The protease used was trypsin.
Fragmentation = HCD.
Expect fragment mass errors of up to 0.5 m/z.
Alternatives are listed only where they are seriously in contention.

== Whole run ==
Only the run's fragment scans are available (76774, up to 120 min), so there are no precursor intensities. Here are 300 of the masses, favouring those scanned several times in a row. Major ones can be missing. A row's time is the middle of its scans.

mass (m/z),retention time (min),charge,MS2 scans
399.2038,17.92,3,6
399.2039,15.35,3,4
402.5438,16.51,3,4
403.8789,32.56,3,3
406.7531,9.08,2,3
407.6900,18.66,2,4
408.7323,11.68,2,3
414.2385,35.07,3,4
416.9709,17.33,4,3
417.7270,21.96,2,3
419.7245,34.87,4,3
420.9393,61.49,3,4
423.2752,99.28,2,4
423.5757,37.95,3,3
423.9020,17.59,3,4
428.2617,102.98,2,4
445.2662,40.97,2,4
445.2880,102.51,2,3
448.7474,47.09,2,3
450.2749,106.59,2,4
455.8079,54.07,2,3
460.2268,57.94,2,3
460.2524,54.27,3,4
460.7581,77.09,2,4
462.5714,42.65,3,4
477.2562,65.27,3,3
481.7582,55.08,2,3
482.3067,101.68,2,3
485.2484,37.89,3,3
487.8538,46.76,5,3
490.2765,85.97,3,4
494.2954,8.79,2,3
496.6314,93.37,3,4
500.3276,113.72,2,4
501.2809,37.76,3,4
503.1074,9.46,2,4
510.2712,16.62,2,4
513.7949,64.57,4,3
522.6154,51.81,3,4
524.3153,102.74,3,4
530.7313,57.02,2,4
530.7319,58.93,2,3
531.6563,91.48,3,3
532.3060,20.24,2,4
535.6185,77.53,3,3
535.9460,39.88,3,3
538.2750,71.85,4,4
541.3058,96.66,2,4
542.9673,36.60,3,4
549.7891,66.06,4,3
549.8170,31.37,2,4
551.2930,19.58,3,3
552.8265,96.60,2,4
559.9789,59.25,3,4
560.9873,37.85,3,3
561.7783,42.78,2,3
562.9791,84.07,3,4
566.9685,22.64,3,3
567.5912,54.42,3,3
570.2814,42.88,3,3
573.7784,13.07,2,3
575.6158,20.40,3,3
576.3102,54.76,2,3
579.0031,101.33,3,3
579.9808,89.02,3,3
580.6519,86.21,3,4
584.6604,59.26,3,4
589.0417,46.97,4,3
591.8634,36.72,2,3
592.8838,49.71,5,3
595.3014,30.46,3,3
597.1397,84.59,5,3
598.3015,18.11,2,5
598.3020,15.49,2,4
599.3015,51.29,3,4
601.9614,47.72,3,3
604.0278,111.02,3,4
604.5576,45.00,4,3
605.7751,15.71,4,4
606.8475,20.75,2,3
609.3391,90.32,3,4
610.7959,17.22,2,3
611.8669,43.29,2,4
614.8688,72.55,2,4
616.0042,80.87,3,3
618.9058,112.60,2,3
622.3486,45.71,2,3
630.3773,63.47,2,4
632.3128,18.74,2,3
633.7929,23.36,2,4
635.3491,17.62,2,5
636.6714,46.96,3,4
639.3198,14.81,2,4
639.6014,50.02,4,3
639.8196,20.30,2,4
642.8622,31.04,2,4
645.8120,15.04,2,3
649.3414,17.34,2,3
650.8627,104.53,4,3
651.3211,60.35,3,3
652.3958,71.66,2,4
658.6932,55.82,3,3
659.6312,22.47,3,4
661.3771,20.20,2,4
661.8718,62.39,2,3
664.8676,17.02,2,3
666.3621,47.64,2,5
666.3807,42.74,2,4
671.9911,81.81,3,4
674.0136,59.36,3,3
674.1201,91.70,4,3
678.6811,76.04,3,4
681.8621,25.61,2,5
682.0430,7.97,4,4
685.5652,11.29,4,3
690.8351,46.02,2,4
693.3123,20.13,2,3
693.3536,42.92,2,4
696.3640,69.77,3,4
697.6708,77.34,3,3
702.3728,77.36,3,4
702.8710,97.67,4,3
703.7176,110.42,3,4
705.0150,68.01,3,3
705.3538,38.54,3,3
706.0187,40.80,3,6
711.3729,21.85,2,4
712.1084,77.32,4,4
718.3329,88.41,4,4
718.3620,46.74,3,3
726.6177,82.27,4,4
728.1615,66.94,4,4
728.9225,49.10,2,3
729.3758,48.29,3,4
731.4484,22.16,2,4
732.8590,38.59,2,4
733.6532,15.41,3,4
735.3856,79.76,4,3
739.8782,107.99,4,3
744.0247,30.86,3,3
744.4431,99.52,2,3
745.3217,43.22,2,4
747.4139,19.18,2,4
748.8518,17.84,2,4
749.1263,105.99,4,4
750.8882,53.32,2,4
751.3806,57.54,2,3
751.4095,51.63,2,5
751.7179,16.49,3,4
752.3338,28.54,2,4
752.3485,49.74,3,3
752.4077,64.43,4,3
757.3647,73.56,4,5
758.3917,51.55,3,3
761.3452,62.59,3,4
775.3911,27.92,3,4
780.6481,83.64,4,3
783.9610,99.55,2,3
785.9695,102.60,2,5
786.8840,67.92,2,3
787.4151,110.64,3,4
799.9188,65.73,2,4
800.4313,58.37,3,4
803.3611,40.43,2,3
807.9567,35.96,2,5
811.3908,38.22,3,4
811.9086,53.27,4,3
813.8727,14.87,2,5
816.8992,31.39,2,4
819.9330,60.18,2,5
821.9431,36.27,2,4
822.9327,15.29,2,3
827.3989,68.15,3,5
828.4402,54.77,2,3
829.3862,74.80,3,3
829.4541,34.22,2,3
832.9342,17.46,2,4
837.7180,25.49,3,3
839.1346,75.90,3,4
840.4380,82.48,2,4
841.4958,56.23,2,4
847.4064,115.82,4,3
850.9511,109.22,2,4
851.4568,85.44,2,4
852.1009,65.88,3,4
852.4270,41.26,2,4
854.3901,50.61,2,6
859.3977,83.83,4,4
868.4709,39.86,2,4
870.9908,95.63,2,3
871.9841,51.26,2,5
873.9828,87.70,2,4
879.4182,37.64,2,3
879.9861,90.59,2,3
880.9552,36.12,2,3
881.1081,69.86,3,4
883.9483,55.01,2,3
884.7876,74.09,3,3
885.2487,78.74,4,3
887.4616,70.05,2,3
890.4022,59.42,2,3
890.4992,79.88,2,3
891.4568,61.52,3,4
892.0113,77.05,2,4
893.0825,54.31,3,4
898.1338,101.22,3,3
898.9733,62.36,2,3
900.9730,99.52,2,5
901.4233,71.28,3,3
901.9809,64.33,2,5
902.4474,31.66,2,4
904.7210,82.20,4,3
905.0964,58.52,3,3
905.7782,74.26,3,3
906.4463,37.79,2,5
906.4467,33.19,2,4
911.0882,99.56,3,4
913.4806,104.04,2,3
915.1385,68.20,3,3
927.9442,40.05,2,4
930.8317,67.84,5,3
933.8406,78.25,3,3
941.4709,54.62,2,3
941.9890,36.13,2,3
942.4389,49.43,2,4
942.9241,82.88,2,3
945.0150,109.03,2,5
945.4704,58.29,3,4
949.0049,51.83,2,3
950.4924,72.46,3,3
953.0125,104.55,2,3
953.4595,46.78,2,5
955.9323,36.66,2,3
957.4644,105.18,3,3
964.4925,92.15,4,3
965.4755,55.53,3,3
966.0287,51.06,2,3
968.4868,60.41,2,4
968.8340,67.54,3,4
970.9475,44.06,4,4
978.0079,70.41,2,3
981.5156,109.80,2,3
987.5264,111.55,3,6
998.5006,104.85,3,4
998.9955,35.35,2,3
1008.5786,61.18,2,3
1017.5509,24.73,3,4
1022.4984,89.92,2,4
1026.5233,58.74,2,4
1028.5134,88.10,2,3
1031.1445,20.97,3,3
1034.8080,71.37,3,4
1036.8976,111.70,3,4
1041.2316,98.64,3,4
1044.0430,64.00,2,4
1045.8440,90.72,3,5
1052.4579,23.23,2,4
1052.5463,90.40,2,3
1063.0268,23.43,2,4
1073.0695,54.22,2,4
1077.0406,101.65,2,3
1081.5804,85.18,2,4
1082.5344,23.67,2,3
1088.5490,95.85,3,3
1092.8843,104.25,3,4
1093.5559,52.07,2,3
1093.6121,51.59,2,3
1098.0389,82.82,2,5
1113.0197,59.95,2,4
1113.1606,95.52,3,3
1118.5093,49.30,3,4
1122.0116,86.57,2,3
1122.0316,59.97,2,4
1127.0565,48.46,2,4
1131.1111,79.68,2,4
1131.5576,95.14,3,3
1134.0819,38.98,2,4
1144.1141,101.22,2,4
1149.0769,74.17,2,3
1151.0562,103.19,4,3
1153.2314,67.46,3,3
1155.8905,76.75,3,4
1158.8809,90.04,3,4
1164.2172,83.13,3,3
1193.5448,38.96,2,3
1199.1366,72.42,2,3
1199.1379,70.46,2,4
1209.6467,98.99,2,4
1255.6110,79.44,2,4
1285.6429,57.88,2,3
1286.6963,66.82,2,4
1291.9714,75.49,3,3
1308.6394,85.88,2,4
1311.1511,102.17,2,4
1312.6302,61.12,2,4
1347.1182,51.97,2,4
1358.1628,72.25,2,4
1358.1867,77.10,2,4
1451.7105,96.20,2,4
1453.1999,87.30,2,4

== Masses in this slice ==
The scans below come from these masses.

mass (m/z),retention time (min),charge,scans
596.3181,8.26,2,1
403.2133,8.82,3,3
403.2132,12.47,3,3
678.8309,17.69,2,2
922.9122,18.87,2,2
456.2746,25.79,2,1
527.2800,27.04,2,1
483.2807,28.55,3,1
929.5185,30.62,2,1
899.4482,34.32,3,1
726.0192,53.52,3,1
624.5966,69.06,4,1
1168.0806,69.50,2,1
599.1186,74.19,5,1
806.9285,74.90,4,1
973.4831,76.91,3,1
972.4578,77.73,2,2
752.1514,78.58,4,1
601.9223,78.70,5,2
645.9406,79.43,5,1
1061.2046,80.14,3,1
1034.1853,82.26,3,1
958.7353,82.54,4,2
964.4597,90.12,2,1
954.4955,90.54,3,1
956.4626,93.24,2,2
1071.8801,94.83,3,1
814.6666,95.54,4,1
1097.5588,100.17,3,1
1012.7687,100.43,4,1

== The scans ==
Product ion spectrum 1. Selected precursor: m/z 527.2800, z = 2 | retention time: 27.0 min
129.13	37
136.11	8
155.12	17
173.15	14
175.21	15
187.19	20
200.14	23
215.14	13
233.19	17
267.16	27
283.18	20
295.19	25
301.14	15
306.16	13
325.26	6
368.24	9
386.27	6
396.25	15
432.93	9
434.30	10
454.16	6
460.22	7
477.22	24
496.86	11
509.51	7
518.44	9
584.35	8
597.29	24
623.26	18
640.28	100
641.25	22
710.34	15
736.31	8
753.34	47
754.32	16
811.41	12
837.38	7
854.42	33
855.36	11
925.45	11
Hits: {"GAATLYK[Carbamyl]MR": "high, 90%"}
Interpreted peaks: 129.13 -> b2 | 136.11 -> imm(Y) | 175.21 -> y1 | 200.14 -> b3 | 283.18 -> b4-H2O | 301.14 -> b4 | 306.16 -> y2 | 386.27 -> a5 | 396.25 -> b5-H2O | 454.16 -> y7-H2O(2+) | 460.22 -> y3-NH3 | 477.22 -> y3 | 518.44 -> p-H2O(2+) | 623.26 -> y4-NH3 | 640.28 -> y4 | 641.25 -> y4 isotope | 753.34 -> y5 | 754.32 -> y5 isotope | 837.38 -> y6-NH3 | 854.42 -> y6 | 855.36 -> y6 isotope | 925.45 -> y7

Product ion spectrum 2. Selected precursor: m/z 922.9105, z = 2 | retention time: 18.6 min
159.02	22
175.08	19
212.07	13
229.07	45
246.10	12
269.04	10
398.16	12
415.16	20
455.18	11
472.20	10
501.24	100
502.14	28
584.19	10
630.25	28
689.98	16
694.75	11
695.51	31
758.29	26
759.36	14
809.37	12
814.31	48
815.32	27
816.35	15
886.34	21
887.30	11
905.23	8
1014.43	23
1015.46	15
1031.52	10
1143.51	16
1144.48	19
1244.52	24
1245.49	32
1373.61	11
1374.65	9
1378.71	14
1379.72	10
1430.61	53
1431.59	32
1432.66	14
Hits: {"NNWGQ[Deamidated]TEQQQEPSAAR": "moderate, 75%", "NNWGQTEQ[Deamidated]QQEPSAAR": "very low, 10%", "NNWGQTEQQQ[Deamidated]EPSAAR": "very low, 5%", "NNWGQTEQQ[Deamidated]QEPSAAR": "very low, 5%"}
Too few site-determining ions to place the modification firmly.
Interpreted peaks under the best match: 159.02 -> imm(W) | 175.08 -> y1 | 212.07 -> b2-NH3 | 229.07 -> b2 | 246.10 -> y2 | 398.16 -> b3-NH3 | 415.16 -> b3 | 455.18 -> b4-NH3 | 472.20 -> b4 | 501.24 -> y5 | 502.14 -> y5 isotope | 584.19 -> b5-NH3 | 630.25 -> y6 | 758.29 -> y7 | 759.36 -> y7 isotope | 809.37 -> y14(2+) | 814.31 -> b7-NH3 | 815.32 -> b7-NH3 isotope | 886.34 -> y8 | 887.30 -> y8 isotope | 1014.43 -> y9 | 1015.46 -> y9 isotope | 1143.51 -> y10 | 1244.52 -> y11 | 1373.61 -> y12 | 1374.65 -> y12 isotope | 1430.61 -> y13 | 1431.59 -> y13 isotope

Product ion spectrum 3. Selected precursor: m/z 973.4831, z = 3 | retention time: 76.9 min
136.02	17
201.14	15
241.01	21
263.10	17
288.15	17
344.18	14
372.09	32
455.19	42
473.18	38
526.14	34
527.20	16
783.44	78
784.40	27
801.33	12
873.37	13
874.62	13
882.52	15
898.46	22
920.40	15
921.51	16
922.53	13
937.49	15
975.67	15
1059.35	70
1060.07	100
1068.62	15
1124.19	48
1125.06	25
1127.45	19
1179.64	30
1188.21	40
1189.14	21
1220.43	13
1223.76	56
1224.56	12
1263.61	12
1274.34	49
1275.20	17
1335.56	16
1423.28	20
Hits: {"[Acetyl]-TDLTAQEPAWQTRDHLDDPVIGELR": "very high, 99%"}
Interpreted peaks: 241.01 -> b2-H2O | 288.15 -> y2 | 344.18 -> a3 | 372.09 -> b3 | 455.19 -> b4-H2O | 473.18 -> b4 | 526.14 -> b5-H2O | 527.20 -> b5-H2O isotope | 783.44 -> y7 | 784.40 -> y7 isotope | 801.33 -> b7 | 873.37 -> y15-H2O(2+) | 882.52 -> y15(2+) | 898.46 -> y8 | 975.67 -> y16(2+) | 1059.35 -> y18(2+) or b18-H2O(2+) | 1068.62 -> b18(2+) | 1124.19 -> y19(2+) | 1127.45 -> a10 | 1188.21 -> y20(2+) | 1223.76 -> y21(2+) | 1263.61 -> y11 | 1274.34 -> y22(2+)

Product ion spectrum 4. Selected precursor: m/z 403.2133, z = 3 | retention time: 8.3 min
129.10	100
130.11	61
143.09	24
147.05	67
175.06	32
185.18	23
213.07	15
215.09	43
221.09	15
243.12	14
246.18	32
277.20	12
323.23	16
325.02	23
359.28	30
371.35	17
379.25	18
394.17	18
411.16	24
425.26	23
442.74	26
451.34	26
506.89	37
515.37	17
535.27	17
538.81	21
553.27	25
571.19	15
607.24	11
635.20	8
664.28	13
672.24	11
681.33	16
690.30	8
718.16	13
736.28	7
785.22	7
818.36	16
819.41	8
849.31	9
Hits: {"LEM[Oxidation]HQGHLVK": "very high, 99%"}
Interpreted peaks: 129.10 -> y1-H2O | 147.05 -> y1 | 185.18 -> y5(3+) | 215.09 -> a2 | 243.12 -> b2 | 246.18 -> y2 | 277.20 -> y5(2+) | 359.28 -> y3 | 425.26 -> b7(2+) | 538.81 -> y9-H2O(2+) | 553.27 -> y5 | 664.28 -> y6-NH3 | 681.33 -> y6 | 818.36 -> y7 | 819.41 -> y7 isotope | 849.31 -> b7

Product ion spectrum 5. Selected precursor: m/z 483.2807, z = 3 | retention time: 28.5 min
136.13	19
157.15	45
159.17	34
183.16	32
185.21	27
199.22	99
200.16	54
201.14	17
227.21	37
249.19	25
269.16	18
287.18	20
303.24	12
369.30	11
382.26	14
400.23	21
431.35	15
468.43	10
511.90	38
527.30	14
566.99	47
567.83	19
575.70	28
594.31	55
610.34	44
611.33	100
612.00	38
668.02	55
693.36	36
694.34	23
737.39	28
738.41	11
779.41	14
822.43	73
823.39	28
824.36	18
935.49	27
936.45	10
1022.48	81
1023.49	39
Hits: {"ILAQSIEVYQRK": "very high, 99%"}
Interpreted peaks: 136.13 -> imm(Y) | 199.22 -> a2 | 227.21 -> b2 | 303.24 -> y2 | 369.30 -> b7-H2O(2+) | 431.35 -> y3 | 468.43 -> y7(2+) | 511.90 -> y8(2+) | 575.70 -> y9(2+) | 594.31 -> y4 | 611.33 -> y10(2+) | 668.02 -> y11(2+) | 693.36 -> y5 | 737.39 -> b7-H2O | 738.41 -> b7-H2O isotope | 822.43 -> y6 | 823.39 -> y6 isotope | 935.49 -> y7 | 936.45 -> y7 isotope | 1022.48 -> y8 | 1023.49 -> y8 isotope

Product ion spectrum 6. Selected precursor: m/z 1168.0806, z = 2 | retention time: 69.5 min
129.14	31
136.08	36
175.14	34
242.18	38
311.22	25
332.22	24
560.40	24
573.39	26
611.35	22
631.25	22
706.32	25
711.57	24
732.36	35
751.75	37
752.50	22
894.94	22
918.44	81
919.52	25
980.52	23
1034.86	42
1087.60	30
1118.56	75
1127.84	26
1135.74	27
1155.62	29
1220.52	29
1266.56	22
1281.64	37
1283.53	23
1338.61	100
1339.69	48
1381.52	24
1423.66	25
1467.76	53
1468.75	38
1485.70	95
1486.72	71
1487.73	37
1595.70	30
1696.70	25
Hits: {"LQSYFTQEGYTVSVTASGAGLR": "very high, 99%"}
Interpreted peaks: 136.08 -> imm(Y) | 175.14 -> y1 | 242.18 -> b2 | 311.22 -> b3-H2O | 560.40 -> y6 | 611.35 -> a5 | 631.25 -> y7 | 732.36 -> y8 | 918.44 -> y10 | 919.52 -> y10 isotope | 980.52 -> b8-NH3 | 1118.56 -> y12 | 1281.64 -> y13 | 1338.61 -> y14 | 1339.69 -> y14 isotope | 1467.76 -> y15 | 1468.75 -> y15 isotope | 1595.70 -> y16 | 1696.70 -> y17

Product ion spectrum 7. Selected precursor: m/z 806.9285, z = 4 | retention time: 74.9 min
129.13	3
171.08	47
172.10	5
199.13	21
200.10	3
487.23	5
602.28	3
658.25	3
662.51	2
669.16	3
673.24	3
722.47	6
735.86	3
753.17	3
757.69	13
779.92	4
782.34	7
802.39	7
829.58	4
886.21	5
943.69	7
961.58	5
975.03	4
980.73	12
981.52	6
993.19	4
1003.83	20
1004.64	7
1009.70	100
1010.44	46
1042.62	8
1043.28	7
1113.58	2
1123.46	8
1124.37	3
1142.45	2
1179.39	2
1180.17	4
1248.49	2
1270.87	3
Hits: {"VVSGGTDNHLFLVDLVDKNLTGKEADAALGR": "very high, 99%"}
Interpreted peaks: 171.08 -> a2 | 199.13 -> b2 | 487.23 -> y5 | 602.28 -> y6 | 658.25 -> y13(2+) | 662.51 -> y19(3+) | 673.24 -> y7 | 722.47 -> y14(2+) | 779.92 -> y15(2+) | 802.39 -> y8 | 829.58 -> y16(2+) | 886.21 -> y17(2+) | 943.69 -> y18(2+) | 980.73 -> y28(3+) | 993.19 -> y19(2+) | 1009.70 -> y29(3+) | 1042.62 -> y30(3+) | 1123.46 -> y21(2+) | 1248.49 -> y23(2+)

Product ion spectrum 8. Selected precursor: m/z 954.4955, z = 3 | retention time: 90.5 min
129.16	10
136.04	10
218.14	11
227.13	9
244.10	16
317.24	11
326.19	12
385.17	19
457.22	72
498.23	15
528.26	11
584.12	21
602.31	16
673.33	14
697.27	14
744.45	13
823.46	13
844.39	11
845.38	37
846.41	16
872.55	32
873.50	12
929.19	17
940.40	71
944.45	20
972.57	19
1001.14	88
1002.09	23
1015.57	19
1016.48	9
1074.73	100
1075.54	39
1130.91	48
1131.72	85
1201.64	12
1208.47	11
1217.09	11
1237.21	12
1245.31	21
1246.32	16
Hits: {"AGDEGK[Carbamyl]LFGSIGTRDIADAVTAAGVEVAK": "high, 90%"}
Interpreted peaks: 129.16 -> b2 or y1-H2O | 218.14 -> y2 | 244.10 -> b3 | 317.24 -> y3 | 528.26 -> y5-NH3 | 584.12 -> b6-NH3 | 602.31 -> y6 | 673.33 -> y7 | 697.27 -> b7-NH3 | 744.45 -> y8 | 844.39 -> b8-NH3 or y17(2+) | 845.38 -> y9 | 846.41 -> y9 isotope | 872.55 -> y18(2+) | 929.19 -> y19(2+) | 944.45 -> y10 | 972.57 -> y20(2+) | 1001.14 -> y21(2+) | 1015.57 -> y11 | 1016.48 -> y11 isotope | 1074.73 -> y22(2+) | 1130.91 -> b23(2+) or y23(2+) | 1201.64 -> y13 | 1208.47 -> b25(2+) | 1217.09 -> y24(2+) | 1245.31 -> y25(2+)

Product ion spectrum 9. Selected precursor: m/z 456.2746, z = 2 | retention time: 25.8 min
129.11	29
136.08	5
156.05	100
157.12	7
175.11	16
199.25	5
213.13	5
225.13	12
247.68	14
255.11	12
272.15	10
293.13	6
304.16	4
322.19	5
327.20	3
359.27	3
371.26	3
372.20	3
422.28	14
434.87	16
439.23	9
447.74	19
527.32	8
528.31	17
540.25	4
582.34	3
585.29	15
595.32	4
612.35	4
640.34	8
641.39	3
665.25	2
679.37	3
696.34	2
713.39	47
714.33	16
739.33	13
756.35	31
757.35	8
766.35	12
Hits: {"VGDLRVPR": "very high, 98%"}
Interpreted peaks: 129.11 -> a2 | 175.11 -> y1 | 255.11 -> y2-NH3 or b3-NH3 | 272.15 -> b3 or y2 | 371.26 -> y3 | 527.32 -> y4 | 612.35 -> a6

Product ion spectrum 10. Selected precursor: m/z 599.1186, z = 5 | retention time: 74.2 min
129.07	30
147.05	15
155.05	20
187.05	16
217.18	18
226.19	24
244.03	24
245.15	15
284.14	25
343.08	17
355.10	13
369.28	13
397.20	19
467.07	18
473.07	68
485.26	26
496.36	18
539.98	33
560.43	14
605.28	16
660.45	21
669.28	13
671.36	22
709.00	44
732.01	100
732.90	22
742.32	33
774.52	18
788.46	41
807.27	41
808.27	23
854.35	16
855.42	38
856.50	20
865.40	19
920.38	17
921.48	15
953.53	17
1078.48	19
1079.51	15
Hits: {"KVADALANAAGHLDDLPGALSALSDLHAHK": "very high, 99%"}
Interpreted peaks: 129.07 -> y1-H2O | 147.05 -> y1 | 284.14 -> y2 | 355.10 -> y3 | 397.20 -> b4-NH3 | 485.26 -> b5 | 496.36 -> y9(2+) | 539.98 -> y10(2+) | 560.43 -> b12(2+) | 605.28 -> y5 | 660.45 -> y13(2+) | 669.28 -> b7 | 709.00 -> y14(2+) | 732.01 -> b15(2+) | 788.46 -> b16(2+) | 807.27 -> y7 | 808.27 -> y7 isotope | 854.35 -> b9 | 865.40 -> b18(2+) | 920.38 -> y8 | 1078.48 -> y10 | 1079.51 -> y10 isotope

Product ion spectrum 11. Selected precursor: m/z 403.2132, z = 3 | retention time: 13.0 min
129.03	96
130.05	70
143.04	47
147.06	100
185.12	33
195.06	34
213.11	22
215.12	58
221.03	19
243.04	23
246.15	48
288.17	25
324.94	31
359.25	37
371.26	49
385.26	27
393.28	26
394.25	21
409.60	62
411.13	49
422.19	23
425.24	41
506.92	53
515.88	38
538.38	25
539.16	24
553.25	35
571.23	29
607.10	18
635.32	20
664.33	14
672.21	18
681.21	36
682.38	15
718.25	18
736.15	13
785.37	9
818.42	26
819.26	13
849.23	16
The same precursor as scan 4, but 5 min later. The peaks in common include that scan's b7, b7(2+), y1, y2, y3, y5, y5(3+) and y7.
Hits: {"LEM[Oxidation]HQGHLVK": "very high, 99%"}
Interpreted peaks: 129.03 -> y1-H2O | 147.06 -> y1 | 185.12 -> y5(3+) | 215.12 -> a2 | 243.04 -> b2 | 246.15 -> y2 | 359.25 -> y3 | 409.60 -> y7(2+) | 425.24 -> b7(2+) | 553.25 -> y5 | 664.33 -> y6-NH3 | 818.42 -> y7 | 819.26 -> y7 isotope | 849.23 -> b7

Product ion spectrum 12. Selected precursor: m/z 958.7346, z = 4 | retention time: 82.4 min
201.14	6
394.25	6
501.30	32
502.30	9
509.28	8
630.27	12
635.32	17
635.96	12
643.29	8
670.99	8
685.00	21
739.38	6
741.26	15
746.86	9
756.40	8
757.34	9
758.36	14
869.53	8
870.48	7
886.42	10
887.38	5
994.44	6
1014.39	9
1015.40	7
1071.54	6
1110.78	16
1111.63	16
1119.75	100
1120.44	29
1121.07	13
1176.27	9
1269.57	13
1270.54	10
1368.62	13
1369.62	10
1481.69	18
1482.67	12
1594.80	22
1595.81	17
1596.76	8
Hits: {"AEELAEERILDVLIPPAKNN[Deamidated]WGQTEQQQEPSAAR": "very low, 20%", "AEELAEERILDVLIPPAKN[Deamidated]NWGQTEQQQEPSAAR": "very low, 20%", "AEELAEERILDVLIPPAKNNWGQTEQQ[Deamidated]QEPSAAR": "very low, 20%", "AEELAEERILDVLIPPAKNNWGQTEQ[Deamidated]QQEPSAAR": "very low, 10%"}
Too few site-determining ions to place the modification firmly.
Interpreted peaks under the best match: 201.14 -> b2 | 501.30 -> y5 | 502.30 -> y5 isotope | 630.27 -> y6 | 635.32 -> b11(2+) | 643.29 -> b6 | 685.00 -> b12(2+) | 741.26 -> y7-NH3 or b13(2+) | 746.86 -> y20(3+) | 758.36 -> y7 | 886.42 -> y8 | 887.38 -> y8 isotope | 994.44 -> b18(2+) | 1014.39 -> y9 | 1015.40 -> y9 isotope | 1119.75 -> y20(2+) | 1176.27 -> y21(2+) | 1269.57 -> b11 | 1270.54 -> b11 isotope | 1368.62 -> b12 | 1369.62 -> b12 isotope | 1481.69 -> b13 | 1482.67 -> b13 isotope | 1594.80 -> b14 | 1595.81 -> b14 isotope

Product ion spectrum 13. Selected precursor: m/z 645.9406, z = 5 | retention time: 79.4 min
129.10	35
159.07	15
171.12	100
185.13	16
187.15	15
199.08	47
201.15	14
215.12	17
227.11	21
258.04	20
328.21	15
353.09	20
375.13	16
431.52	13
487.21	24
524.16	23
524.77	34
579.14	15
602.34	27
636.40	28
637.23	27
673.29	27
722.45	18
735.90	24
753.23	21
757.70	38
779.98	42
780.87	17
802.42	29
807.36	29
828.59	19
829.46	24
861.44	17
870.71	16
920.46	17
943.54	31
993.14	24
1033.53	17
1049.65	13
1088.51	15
Compared with scan 7, the neutral mass is about 0.98 Da heavier. The peaks in common include scan 7's y6, y7, y8, y14(2+), y15(2+), y16(2+), y18(2+) and y19(2+).
Hits: {"VVSGGTDN[Deamidated]HLFLVDLVDKNLTGKEADAALGR": "moderate, 70%"}
Interpreted peaks: 171.12 -> a2 | 199.08 -> b2 | 215.12 -> y2-NH3 | 258.04 -> a3 | 487.21 -> y5 | 602.34 -> y6 | 673.29 -> y7 | 722.45 -> y14(2+) | 779.98 -> y15(2+) | 802.42 -> y8 | 829.46 -> y16(2+) | 943.54 -> y18(2+) | 993.14 -> y19(2+) | 1049.65 -> y20(2+) | 1088.51 -> y11

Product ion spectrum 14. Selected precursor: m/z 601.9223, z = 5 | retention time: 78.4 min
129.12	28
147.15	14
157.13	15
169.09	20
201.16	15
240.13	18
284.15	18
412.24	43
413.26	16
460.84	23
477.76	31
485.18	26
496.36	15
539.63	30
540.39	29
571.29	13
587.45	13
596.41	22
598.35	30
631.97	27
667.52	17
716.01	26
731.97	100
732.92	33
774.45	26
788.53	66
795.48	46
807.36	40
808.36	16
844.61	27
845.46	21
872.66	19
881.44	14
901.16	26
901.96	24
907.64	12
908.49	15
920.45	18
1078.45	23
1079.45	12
Hits: no confident match

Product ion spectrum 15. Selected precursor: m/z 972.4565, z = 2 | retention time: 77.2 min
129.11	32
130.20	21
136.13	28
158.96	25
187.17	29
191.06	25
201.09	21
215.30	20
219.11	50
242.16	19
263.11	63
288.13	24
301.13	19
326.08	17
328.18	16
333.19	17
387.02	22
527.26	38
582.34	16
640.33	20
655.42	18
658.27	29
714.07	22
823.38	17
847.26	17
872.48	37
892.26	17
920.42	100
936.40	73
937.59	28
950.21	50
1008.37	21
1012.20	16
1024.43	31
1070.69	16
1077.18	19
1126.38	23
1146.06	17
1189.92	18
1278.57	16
Hits: {"M[Oxidation]ASVSSGM[Oxidation]QLPPGFKMPF": "low, 60%"}
Interpreted peaks: 191.06 -> a2 | 201.09 -> b2-H2O | 219.11 -> b2 | 263.11 -> y2 | 288.13 -> b3-H2O | 387.02 -> b4-H2O | 823.38 -> y7 | 920.42 -> y8 | 1024.43 -> b10

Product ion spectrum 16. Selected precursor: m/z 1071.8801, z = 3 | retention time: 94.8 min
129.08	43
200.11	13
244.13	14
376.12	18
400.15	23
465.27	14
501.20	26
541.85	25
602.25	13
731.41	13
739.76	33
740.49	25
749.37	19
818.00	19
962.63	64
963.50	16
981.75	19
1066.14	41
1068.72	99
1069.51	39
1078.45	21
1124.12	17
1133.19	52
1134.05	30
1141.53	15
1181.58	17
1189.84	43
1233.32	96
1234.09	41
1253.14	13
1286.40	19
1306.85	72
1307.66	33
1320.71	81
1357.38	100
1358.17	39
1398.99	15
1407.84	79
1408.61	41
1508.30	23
Hits: {"VGDKTTFSLEPDAAFGVPSPDLIQYFSRR": "high, 90%"}
Interpreted peaks: 129.08 -> a2 | 244.13 -> a3 | 400.15 -> b4 | 501.20 -> b5 | 541.85 -> y8(2+) | 602.25 -> b6 | 731.41 -> b7-H2O | 739.76 -> y12(2+) | 749.37 -> b7 | 818.00 -> y14(2+) | 962.63 -> y17(2+) | 981.75 -> y26(3+) | 1066.14 -> p-H2O(3+) | 1068.72 -> y19(2+) | 1078.45 -> b10 | 1124.12 -> y20-H2O(2+) | 1133.19 -> y20(2+) | 1189.84 -> y21(2+) | 1233.32 -> y22(2+) | 1306.85 -> y23(2+) | 1357.38 -> y24(2+) | 1398.99 -> b26(2+) or y25-H2O(2+) | 1407.84 -> y25(2+)

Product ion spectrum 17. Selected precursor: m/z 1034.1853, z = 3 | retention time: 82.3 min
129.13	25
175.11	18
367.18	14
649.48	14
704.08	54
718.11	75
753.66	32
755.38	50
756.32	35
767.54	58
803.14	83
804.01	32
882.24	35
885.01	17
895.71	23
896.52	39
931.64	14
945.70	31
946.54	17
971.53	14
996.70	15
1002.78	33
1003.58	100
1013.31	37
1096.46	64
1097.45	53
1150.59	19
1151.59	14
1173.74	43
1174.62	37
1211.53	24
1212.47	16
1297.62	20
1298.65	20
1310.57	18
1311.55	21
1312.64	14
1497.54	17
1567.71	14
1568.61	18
Hits: {"IGLAEEIRHMFHVAWVDPEDPYKGYK": "high, 90%"}
Interpreted peaks: 129.13 -> y1-H2O | 367.18 -> y3 | 649.48 -> b11(2+) | 718.11 -> b12(2+) | 755.38 -> y6 | 767.54 -> b13(2+) | 803.14 -> b14(2+) | 895.71 -> b15(2+) | 945.70 -> b16(2+) | 971.53 -> y24-H2O(3+) | 996.70 -> y25(3+) | 1002.78 -> b17(2+) | 1096.46 -> y9 | 1097.45 -> y9 isotope | 1150.59 -> b10 | 1151.59 -> b10 isotope | 1173.74 -> b20(2+) | 1211.53 -> y10 | 1212.47 -> y10 isotope | 1297.62 -> b11 | 1298.65 -> b11 isotope | 1310.57 -> y11 | 1567.71 -> y13 | 1568.61 -> y13 isotope

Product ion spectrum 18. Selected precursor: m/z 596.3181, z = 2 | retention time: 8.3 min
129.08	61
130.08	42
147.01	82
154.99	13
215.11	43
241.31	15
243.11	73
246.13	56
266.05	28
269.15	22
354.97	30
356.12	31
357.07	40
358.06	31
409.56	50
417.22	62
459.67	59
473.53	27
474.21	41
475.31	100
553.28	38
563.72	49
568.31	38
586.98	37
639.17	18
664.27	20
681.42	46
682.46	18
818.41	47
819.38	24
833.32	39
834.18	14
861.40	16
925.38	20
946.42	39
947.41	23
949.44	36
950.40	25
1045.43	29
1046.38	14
Relative to scan 11, the neutral mass is about 16.00 Da lighter. Recurring here: that scan's b2, y1, y2, y5 and y7. Shifted by that mass, divided by the ion's charge: scan 11's b7 to 833.32, b7(2+) to 417.22.
Hits: {"LEMHQGHLVK": "very high, 99%"}
Interpreted peaks: 129.08 -> y1-H2O | 147.01 -> y1 | 215.11 -> a2 | 243.11 -> b2 | 246.13 -> y2 | 356.12 -> b3-H2O | 417.22 -> b7(2+) | 475.31 -> y8(2+) | 553.28 -> y5 | 586.98 -> p-H2O(2+) | 639.17 -> b5 | 664.27 -> y6-NH3 | 681.42 -> y6 | 682.46 -> y6 isotope | 818.41 -> y7 | 819.38 -> y7 isotope | 833.32 -> b7 | 834.18 -> b7 isotope | 946.42 -> b8 | 947.41 -> b8 isotope | 949.44 -> y8 | 950.40 -> y8 isotope | 1045.43 -> b9 | 1046.38 -> b9 isotope

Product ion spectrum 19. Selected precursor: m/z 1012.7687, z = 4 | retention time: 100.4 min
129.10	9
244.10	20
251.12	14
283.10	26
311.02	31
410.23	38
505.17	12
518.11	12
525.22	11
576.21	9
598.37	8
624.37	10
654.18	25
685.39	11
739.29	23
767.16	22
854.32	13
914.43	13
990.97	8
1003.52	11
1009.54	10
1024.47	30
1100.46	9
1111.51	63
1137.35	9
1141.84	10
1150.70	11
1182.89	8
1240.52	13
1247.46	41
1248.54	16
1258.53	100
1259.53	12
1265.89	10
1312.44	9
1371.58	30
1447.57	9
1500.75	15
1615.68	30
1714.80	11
Hits: {"LHYALVDEVDSILIDEARTPLIISGPAEDSSEMYKR selected as M+2": "low, 60%"}
Interpreted peaks: 251.12 -> b2 | 598.37 -> b5 | 685.39 -> y12(2+) or b18(3+) | 1111.51 -> y20(2+) | 1150.70 -> b32(3+) or y31(3+) | 1182.89 -> b21(2+) | 1312.44 -> y11

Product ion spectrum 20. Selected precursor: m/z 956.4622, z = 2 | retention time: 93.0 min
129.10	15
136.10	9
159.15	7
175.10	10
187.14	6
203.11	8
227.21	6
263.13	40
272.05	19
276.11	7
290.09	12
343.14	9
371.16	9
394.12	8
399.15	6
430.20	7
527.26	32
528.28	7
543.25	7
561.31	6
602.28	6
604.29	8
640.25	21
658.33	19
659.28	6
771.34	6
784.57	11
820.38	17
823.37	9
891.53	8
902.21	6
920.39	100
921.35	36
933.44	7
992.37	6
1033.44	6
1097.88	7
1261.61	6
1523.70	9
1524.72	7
Hits: {"MASVSSGMQLPPGFKMPF": "high, 90%"}
Interpreted peaks: 175.10 -> a2 | 203.11 -> b2 | 263.13 -> y2 | 272.05 -> b3-H2O | 290.09 -> b3 | 371.16 -> b4-H2O | 394.12 -> y3 | 602.28 -> b7-H2O | 823.37 -> y7 | 920.39 -> y8 | 921.35 -> y8 isotope | 992.37 -> b10 | 1033.44 -> y9 | 1523.70 -> y14 | 1524.72 -> y14 isotope

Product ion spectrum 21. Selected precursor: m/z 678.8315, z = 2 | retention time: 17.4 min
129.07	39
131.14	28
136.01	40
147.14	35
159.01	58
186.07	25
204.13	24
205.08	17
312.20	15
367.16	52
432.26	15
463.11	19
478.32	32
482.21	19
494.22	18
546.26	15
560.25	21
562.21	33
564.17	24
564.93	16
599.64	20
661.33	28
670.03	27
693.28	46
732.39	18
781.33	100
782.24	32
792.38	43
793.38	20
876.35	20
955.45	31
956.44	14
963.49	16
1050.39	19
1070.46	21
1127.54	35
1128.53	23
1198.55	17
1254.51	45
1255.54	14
Hits: {"SAAGN[Deamidated]YVFNERK": "high, 95%"}
Interpreted peaks: 129.07 -> y1-H2O | 131.14 -> a2 | 136.01 -> imm(Y) | 147.14 -> y1 | 159.01 -> b2 | 432.26 -> y3 | 478.32 -> y7(2+) | 546.26 -> y4 | 564.17 -> y9(2+) | 599.64 -> y10(2+) | 670.03 -> p-H2O(2+) | 693.28 -> y5 | 792.38 -> y6 | 793.38 -> y6 isotope | 955.45 -> y7 | 956.44 -> y7 isotope | 1070.46 -> y8 | 1127.54 -> y9 | 1128.53 -> y9 isotope | 1198.55 -> y10

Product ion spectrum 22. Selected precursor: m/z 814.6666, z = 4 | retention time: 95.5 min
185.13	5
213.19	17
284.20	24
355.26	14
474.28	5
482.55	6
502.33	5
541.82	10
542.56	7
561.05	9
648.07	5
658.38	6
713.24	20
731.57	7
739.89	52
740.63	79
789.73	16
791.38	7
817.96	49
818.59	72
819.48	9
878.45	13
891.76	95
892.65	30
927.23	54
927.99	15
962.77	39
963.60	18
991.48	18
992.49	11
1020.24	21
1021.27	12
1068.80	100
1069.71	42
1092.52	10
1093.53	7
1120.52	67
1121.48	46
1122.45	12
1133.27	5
Hits: {"VGDK[Acetyl]TTFSLEPDAAFGVPSPDLIQYFSRR": "very low, 20%", "[Acetyl]-VGDKTTFSLEPDAAFGVPSPDLIQYFSRR": "very low, 5%"}
Too few site-determining ions to place the modification firmly.
Interpreted peaks under the best match: 541.82 -> y8(2+) | 561.05 -> b10(2+) | 648.07 -> y10(2+) | 739.89 -> y12(2+) | 789.73 -> y13(2+) | 791.38 -> b7 | 817.96 -> y14(2+) | 878.45 -> b8 | 891.76 -> y15(2+) | 927.23 -> y16(2+) | 962.77 -> y17(2+) | 991.48 -> b9 | 992.49 -> b9 isotope | 1020.24 -> y18(2+) | 1068.80 -> y19(2+) | 1092.52 -> a10 | 1120.52 -> b10 | 1121.48 -> b10 isotope | 1133.27 -> y20(2+)

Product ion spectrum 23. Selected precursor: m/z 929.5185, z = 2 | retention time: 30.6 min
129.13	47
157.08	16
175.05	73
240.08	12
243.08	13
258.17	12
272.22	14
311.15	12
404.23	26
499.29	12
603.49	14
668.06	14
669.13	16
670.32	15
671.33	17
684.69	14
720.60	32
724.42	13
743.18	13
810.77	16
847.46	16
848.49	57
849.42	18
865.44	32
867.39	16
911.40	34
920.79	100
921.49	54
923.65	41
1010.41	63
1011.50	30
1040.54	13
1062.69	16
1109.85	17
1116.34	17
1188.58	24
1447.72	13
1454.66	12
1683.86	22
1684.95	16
Hits: {"RQAVTNPQN[Deamidated]TLFAIKR": "very low, 30%"}
Interpreted peaks: 129.13 -> a1 | 157.08 -> y1-H2O | 175.05 -> y1 | 670.32 -> b6 | 848.49 -> y7 | 849.42 -> y7 isotope | 867.39 -> a8 | 920.79 -> p-H2O(2+) | 921.49 -> p-NH3(2+) | 1010.41 -> b9 | 1011.50 -> b9 isotope | 1188.58 -> y10 | 1683.86 -> b15 | 1684.95 -> b15 isotope

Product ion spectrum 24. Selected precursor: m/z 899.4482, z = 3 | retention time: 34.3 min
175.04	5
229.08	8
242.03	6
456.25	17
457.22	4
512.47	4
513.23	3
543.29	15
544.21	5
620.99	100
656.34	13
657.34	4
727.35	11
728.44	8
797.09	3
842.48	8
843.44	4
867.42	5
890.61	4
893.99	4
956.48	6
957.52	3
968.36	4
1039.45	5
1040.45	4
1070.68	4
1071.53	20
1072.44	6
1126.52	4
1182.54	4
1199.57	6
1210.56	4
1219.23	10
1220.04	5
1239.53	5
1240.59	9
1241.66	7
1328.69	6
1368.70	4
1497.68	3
Hits: {"ASTPAQRQQASLEEQN[Deamidated]NDALSPAIR": "low, 50%", "ASTPAQRQQASLEEQNN[Deamidated]DALSPAIR": "low, 40%", "ASTPAQRQQASLEEQ[Deamidated]NNDALSPAIR": "very low, 5%"}
Too few site-determining ions to place the modification firmly.
Interpreted peaks under the best match: 175.04 -> y1 | 242.03 -> b3-H2O | 456.25 -> y4 | 457.22 -> y4 isotope | 543.29 -> y5 | 544.21 -> y5 isotope | 656.34 -> y6 | 657.34 -> y6 isotope | 727.35 -> y7 | 842.48 -> y8 | 843.44 -> y8 isotope | 956.48 -> y9 | 957.52 -> y9 isotope | 968.36 -> b9 | 1039.45 -> b10 | 1040.45 -> b10 isotope | 1071.53 -> y10 | 1072.44 -> y10 isotope | 1126.52 -> b11 | 1182.54 -> y11-NH3 | 1199.57 -> y11 | 1219.23 -> y22(2+) | 1239.53 -> b12 | 1328.69 -> y12 | 1368.70 -> b13 | 1497.68 -> b14

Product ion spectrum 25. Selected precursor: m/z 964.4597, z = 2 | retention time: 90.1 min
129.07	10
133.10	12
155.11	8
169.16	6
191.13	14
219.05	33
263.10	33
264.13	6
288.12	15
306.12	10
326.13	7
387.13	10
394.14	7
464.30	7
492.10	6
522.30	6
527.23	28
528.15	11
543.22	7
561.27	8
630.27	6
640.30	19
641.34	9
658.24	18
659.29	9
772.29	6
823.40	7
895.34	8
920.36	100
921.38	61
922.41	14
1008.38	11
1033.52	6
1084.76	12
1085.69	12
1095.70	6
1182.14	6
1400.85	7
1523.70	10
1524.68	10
Against scan 20, the neutral mass is about 15.99 Da heavier. Recurring here: scan 20's y2, y3, y7, y8, y9 and y14. Shifted by that mass: scan 20's b2 to 219.05, b3 to 306.12, b10 to 1008.38.
Hits: {"M[Oxidation]ASVSSGMQLPPGFKMPF": "very high, 99%"}
Interpreted peaks: 191.13 -> a2 | 219.05 -> b2 | 263.10 -> y2 | 288.12 -> b3-H2O | 306.12 -> b3 | 387.13 -> b4-H2O | 394.14 -> y3 | 464.30 -> a5 | 492.10 -> b5 | 522.30 -> y4 | 561.27 -> b6-H2O | 823.40 -> y7 | 895.34 -> b9 | 920.36 -> y8 | 921.38 -> y8 isotope | 1008.38 -> b10 | 1033.52 -> y9 | 1523.70 -> y14 | 1524.68 -> y14 isotope

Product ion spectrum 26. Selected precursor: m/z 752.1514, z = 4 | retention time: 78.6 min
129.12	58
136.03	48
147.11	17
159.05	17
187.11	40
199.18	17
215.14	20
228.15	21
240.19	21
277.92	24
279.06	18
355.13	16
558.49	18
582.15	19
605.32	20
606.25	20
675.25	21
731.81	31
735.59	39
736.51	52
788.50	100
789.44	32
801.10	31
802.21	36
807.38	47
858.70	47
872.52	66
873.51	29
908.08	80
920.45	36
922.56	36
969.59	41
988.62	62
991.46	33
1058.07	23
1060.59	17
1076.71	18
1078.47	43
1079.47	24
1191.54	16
Hits: not identified

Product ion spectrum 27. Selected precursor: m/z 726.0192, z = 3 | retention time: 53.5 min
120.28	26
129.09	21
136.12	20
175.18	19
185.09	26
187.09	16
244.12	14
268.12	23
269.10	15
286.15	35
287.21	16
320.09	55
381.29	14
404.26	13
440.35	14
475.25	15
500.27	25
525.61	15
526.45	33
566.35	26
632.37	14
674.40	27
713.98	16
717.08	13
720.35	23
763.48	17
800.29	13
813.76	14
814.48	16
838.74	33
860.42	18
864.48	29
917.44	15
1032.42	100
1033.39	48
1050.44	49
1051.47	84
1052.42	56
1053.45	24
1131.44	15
Hits: {"LGMM[Oxidation]TTVSGVEMSRDLAYAK": "low, 50%", "LGM[Oxidation]MTTVSGVEMSRDLAYAK": "very low, 35%"}
Too few site-determining ions to place the modification firmly.
Interpreted peaks under the best match: 129.09 -> y1-H2O | 136.12 -> imm(Y) | 381.29 -> y3 | 713.98 -> y13(2+) | 720.35 -> p-H2O(3+) | 763.48 -> y14(2+) | 813.76 -> y15(2+) | 864.48 -> y16(2+) | 1032.42 -> y19(2+)

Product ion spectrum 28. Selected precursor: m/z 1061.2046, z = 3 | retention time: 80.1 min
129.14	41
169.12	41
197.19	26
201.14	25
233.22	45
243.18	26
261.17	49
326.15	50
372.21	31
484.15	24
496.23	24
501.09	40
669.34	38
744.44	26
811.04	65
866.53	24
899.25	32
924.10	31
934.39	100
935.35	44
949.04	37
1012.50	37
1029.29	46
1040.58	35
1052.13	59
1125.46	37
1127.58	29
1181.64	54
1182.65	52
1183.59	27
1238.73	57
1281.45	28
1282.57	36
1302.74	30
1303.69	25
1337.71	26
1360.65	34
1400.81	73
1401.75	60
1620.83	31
Hits: {"QGPVPVEITAVEDDHVVVDGNHMLAGQNLK": "moderate, 80%"}
Interpreted peaks: 129.14 -> y1-H2O | 243.18 -> y2-NH3 | 372.21 -> y7(2+) | 484.15 -> y4-H2O | 866.53 -> y16(2+) | 924.10 -> y17(2+) | 1029.29 -> b20(2+) | 1125.46 -> y10 | 1181.64 -> y22(2+) | 1302.74 -> y24(2+) | 1400.81 -> y26(2+)

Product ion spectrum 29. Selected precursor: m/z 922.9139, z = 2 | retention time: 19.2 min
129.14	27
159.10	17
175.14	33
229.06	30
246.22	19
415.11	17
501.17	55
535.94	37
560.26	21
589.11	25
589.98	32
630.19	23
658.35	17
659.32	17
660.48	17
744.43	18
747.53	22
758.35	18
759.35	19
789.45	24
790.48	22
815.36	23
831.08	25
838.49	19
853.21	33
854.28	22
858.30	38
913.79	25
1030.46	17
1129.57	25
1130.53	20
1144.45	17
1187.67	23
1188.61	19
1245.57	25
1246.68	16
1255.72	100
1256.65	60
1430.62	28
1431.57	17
Hits: {"NNWGQTEQQQ[Deamidated]EPSAAR": "very low, 35%", "NNWGQTEQQ[Deamidated]QEPSAAR": "very low, 35%", "NNWGQTEQ[Deamidated]QQEPSAAR": "very low, 30%"}
Too few site-determining ions to place the modification firmly.
Interpreted peaks under the best match: 159.10 -> imm(W) | 175.14 -> y1 | 229.06 -> b2 | 246.22 -> y2 | 415.11 -> b3 | 501.17 -> y5 | 630.19 -> y6 | 759.35 -> y7 | 913.79 -> p-H2O(2+) | 1144.45 -> y10 | 1245.57 -> y11 | 1246.68 -> y11 isotope | 1430.62 -> y13 | 1431.57 -> y13 isotope

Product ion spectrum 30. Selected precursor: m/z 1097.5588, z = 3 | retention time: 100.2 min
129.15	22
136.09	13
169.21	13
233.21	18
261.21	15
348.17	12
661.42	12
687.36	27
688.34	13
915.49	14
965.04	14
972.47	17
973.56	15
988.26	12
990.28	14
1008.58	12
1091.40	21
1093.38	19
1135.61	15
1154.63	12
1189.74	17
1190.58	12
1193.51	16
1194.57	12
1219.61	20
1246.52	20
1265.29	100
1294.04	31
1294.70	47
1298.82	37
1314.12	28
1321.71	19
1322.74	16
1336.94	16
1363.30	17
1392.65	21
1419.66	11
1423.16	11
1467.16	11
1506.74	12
Hits: {"LFSFAESAEENGYQVIIAGAGGAAHLPGMIAAK": "high, 90%"}
Interpreted peaks: 129.15 -> y1-H2O | 136.09 -> imm(Y) | 233.21 -> a2 | 261.21 -> b2 | 348.17 -> b3 | 661.42 -> y15(2+) | 687.36 -> y7 | 688.34 -> y7 isotope | 1008.58 -> y10 | 1093.38 -> b10-H2O | 1193.51 -> y13 | 1194.57 -> y13 isotope | 1219.61 -> y25(2+) | 1294.04 -> b26-H2O(2+) or b26-NH3(2+) | 1298.82 -> y27(2+) | 1321.71 -> y15 | 1322.74 -> y15 isotope | 1363.30 -> y28(2+) | 1392.65 -> y16 | 1506.74 -> y31-H2O(2+)

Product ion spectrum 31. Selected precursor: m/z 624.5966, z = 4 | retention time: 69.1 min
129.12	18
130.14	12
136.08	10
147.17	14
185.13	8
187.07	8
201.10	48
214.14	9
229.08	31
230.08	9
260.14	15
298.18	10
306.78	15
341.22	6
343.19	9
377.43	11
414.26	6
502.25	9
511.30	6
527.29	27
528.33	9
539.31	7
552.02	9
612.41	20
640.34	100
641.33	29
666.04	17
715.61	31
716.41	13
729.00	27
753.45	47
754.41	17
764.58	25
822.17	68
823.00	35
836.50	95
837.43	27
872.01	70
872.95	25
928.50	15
Hits: {"RALWLLAGSASRLPEAGEDLELK": "very high, 99%"}
Interpreted peaks: 129.12 -> a1 or y1-H2O | 147.17 -> y1 | 260.14 -> y2 | 341.22 -> b3 | 377.43 -> b6(2+) | 502.25 -> y4 or y9(2+) | 511.30 -> b10-H2O(2+) | 527.29 -> b4 | 528.33 -> b4 isotope | 539.31 -> y15(3+) | 612.41 -> a5 | 640.34 -> b5 | 641.33 -> b5 isotope | 729.00 -> y13(2+) | 753.45 -> b6 | 754.41 -> b6 isotope | 764.58 -> y14(2+) | 836.50 -> y16(2+) | 872.01 -> y17(2+) | 928.50 -> y18(2+)

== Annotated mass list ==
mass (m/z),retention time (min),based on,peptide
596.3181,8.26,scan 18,LEMHQGHLVK
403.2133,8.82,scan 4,LEM[Oxidation]HQGHLVK
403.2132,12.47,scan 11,LEM[Oxidation]HQGHLVK
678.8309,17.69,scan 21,SAAGN[Deamidated]YVFNERK
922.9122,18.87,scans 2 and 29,NNWGQ[Deamidated]TEQQQEPSAAR (site uncertain)
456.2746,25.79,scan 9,VGDLRVPR
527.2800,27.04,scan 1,GAATLYK[Carbamyl]MR
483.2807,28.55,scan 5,ILAQSIEVYQRK
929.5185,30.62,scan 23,RQAVTNPQN[Deamidated]TLFAIKR (only a guess)
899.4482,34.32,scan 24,ASTPAQRQQASLEEQN[Deamidated]NDALSPAIR (site uncertain)
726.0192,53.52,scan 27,LGMM[Oxidation]TTVSGVEMSRDLAYAK (site uncertain)
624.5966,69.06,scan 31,RALWLLAGSASRLPEAGEDLELK
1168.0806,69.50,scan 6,LQSYFTQEGYTVSVTASGAGLR
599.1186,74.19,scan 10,KVADALANAAGHLDDLPGALSALSDLHAHK
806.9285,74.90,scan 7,VVSGGTDNHLFLVDLVDKNLTGKEADAALGR
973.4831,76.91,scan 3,[Acetyl]-TDLTAQEPAWQTRDHLDDPVIGELR
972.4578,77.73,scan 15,M[Oxidation]ASVSSGM[Oxidation]QLPPGFKMPF (uncertain)
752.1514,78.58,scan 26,unlabelled
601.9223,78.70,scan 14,unlabelled
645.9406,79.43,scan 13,VVSGGTDN[Deamidated]HLFLVDLVDKNLTGKEADAALGR (uncertain)
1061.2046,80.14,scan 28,QGPVPVEITAVEDDHVVVDGNHMLAGQNLK (uncertain)
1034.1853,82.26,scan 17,IGLAEEIRHMFHVAWVDPEDPYKGYK
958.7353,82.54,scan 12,AEELAEERILDVLIPPAKNN[Deamidated]WGQTEQQQEPSAAR (only a guess)
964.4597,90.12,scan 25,M[Oxidation]ASVSSGMQLPPGFKMPF
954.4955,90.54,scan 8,AGDEGK[Carbamyl]LFGSIGTRDIADAVTAAGVEVAK
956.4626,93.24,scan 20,MASVSSGMQLPPGFKMPF
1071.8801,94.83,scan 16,VGDKTTFSLEPDAAFGVPSPDLIQYFSRR
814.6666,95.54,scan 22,VGDK[Acetyl]TTFSLEPDAAFGVPSPDLIQYFSRR (only a guess)
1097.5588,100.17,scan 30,LFSFAESAEENGYQVIIAGAGGAAHLPGMIAAK
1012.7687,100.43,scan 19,LHYALVDEVDSILIDEARTPLIISGPAEDSSEMYKR selected as M+2 (uncertain)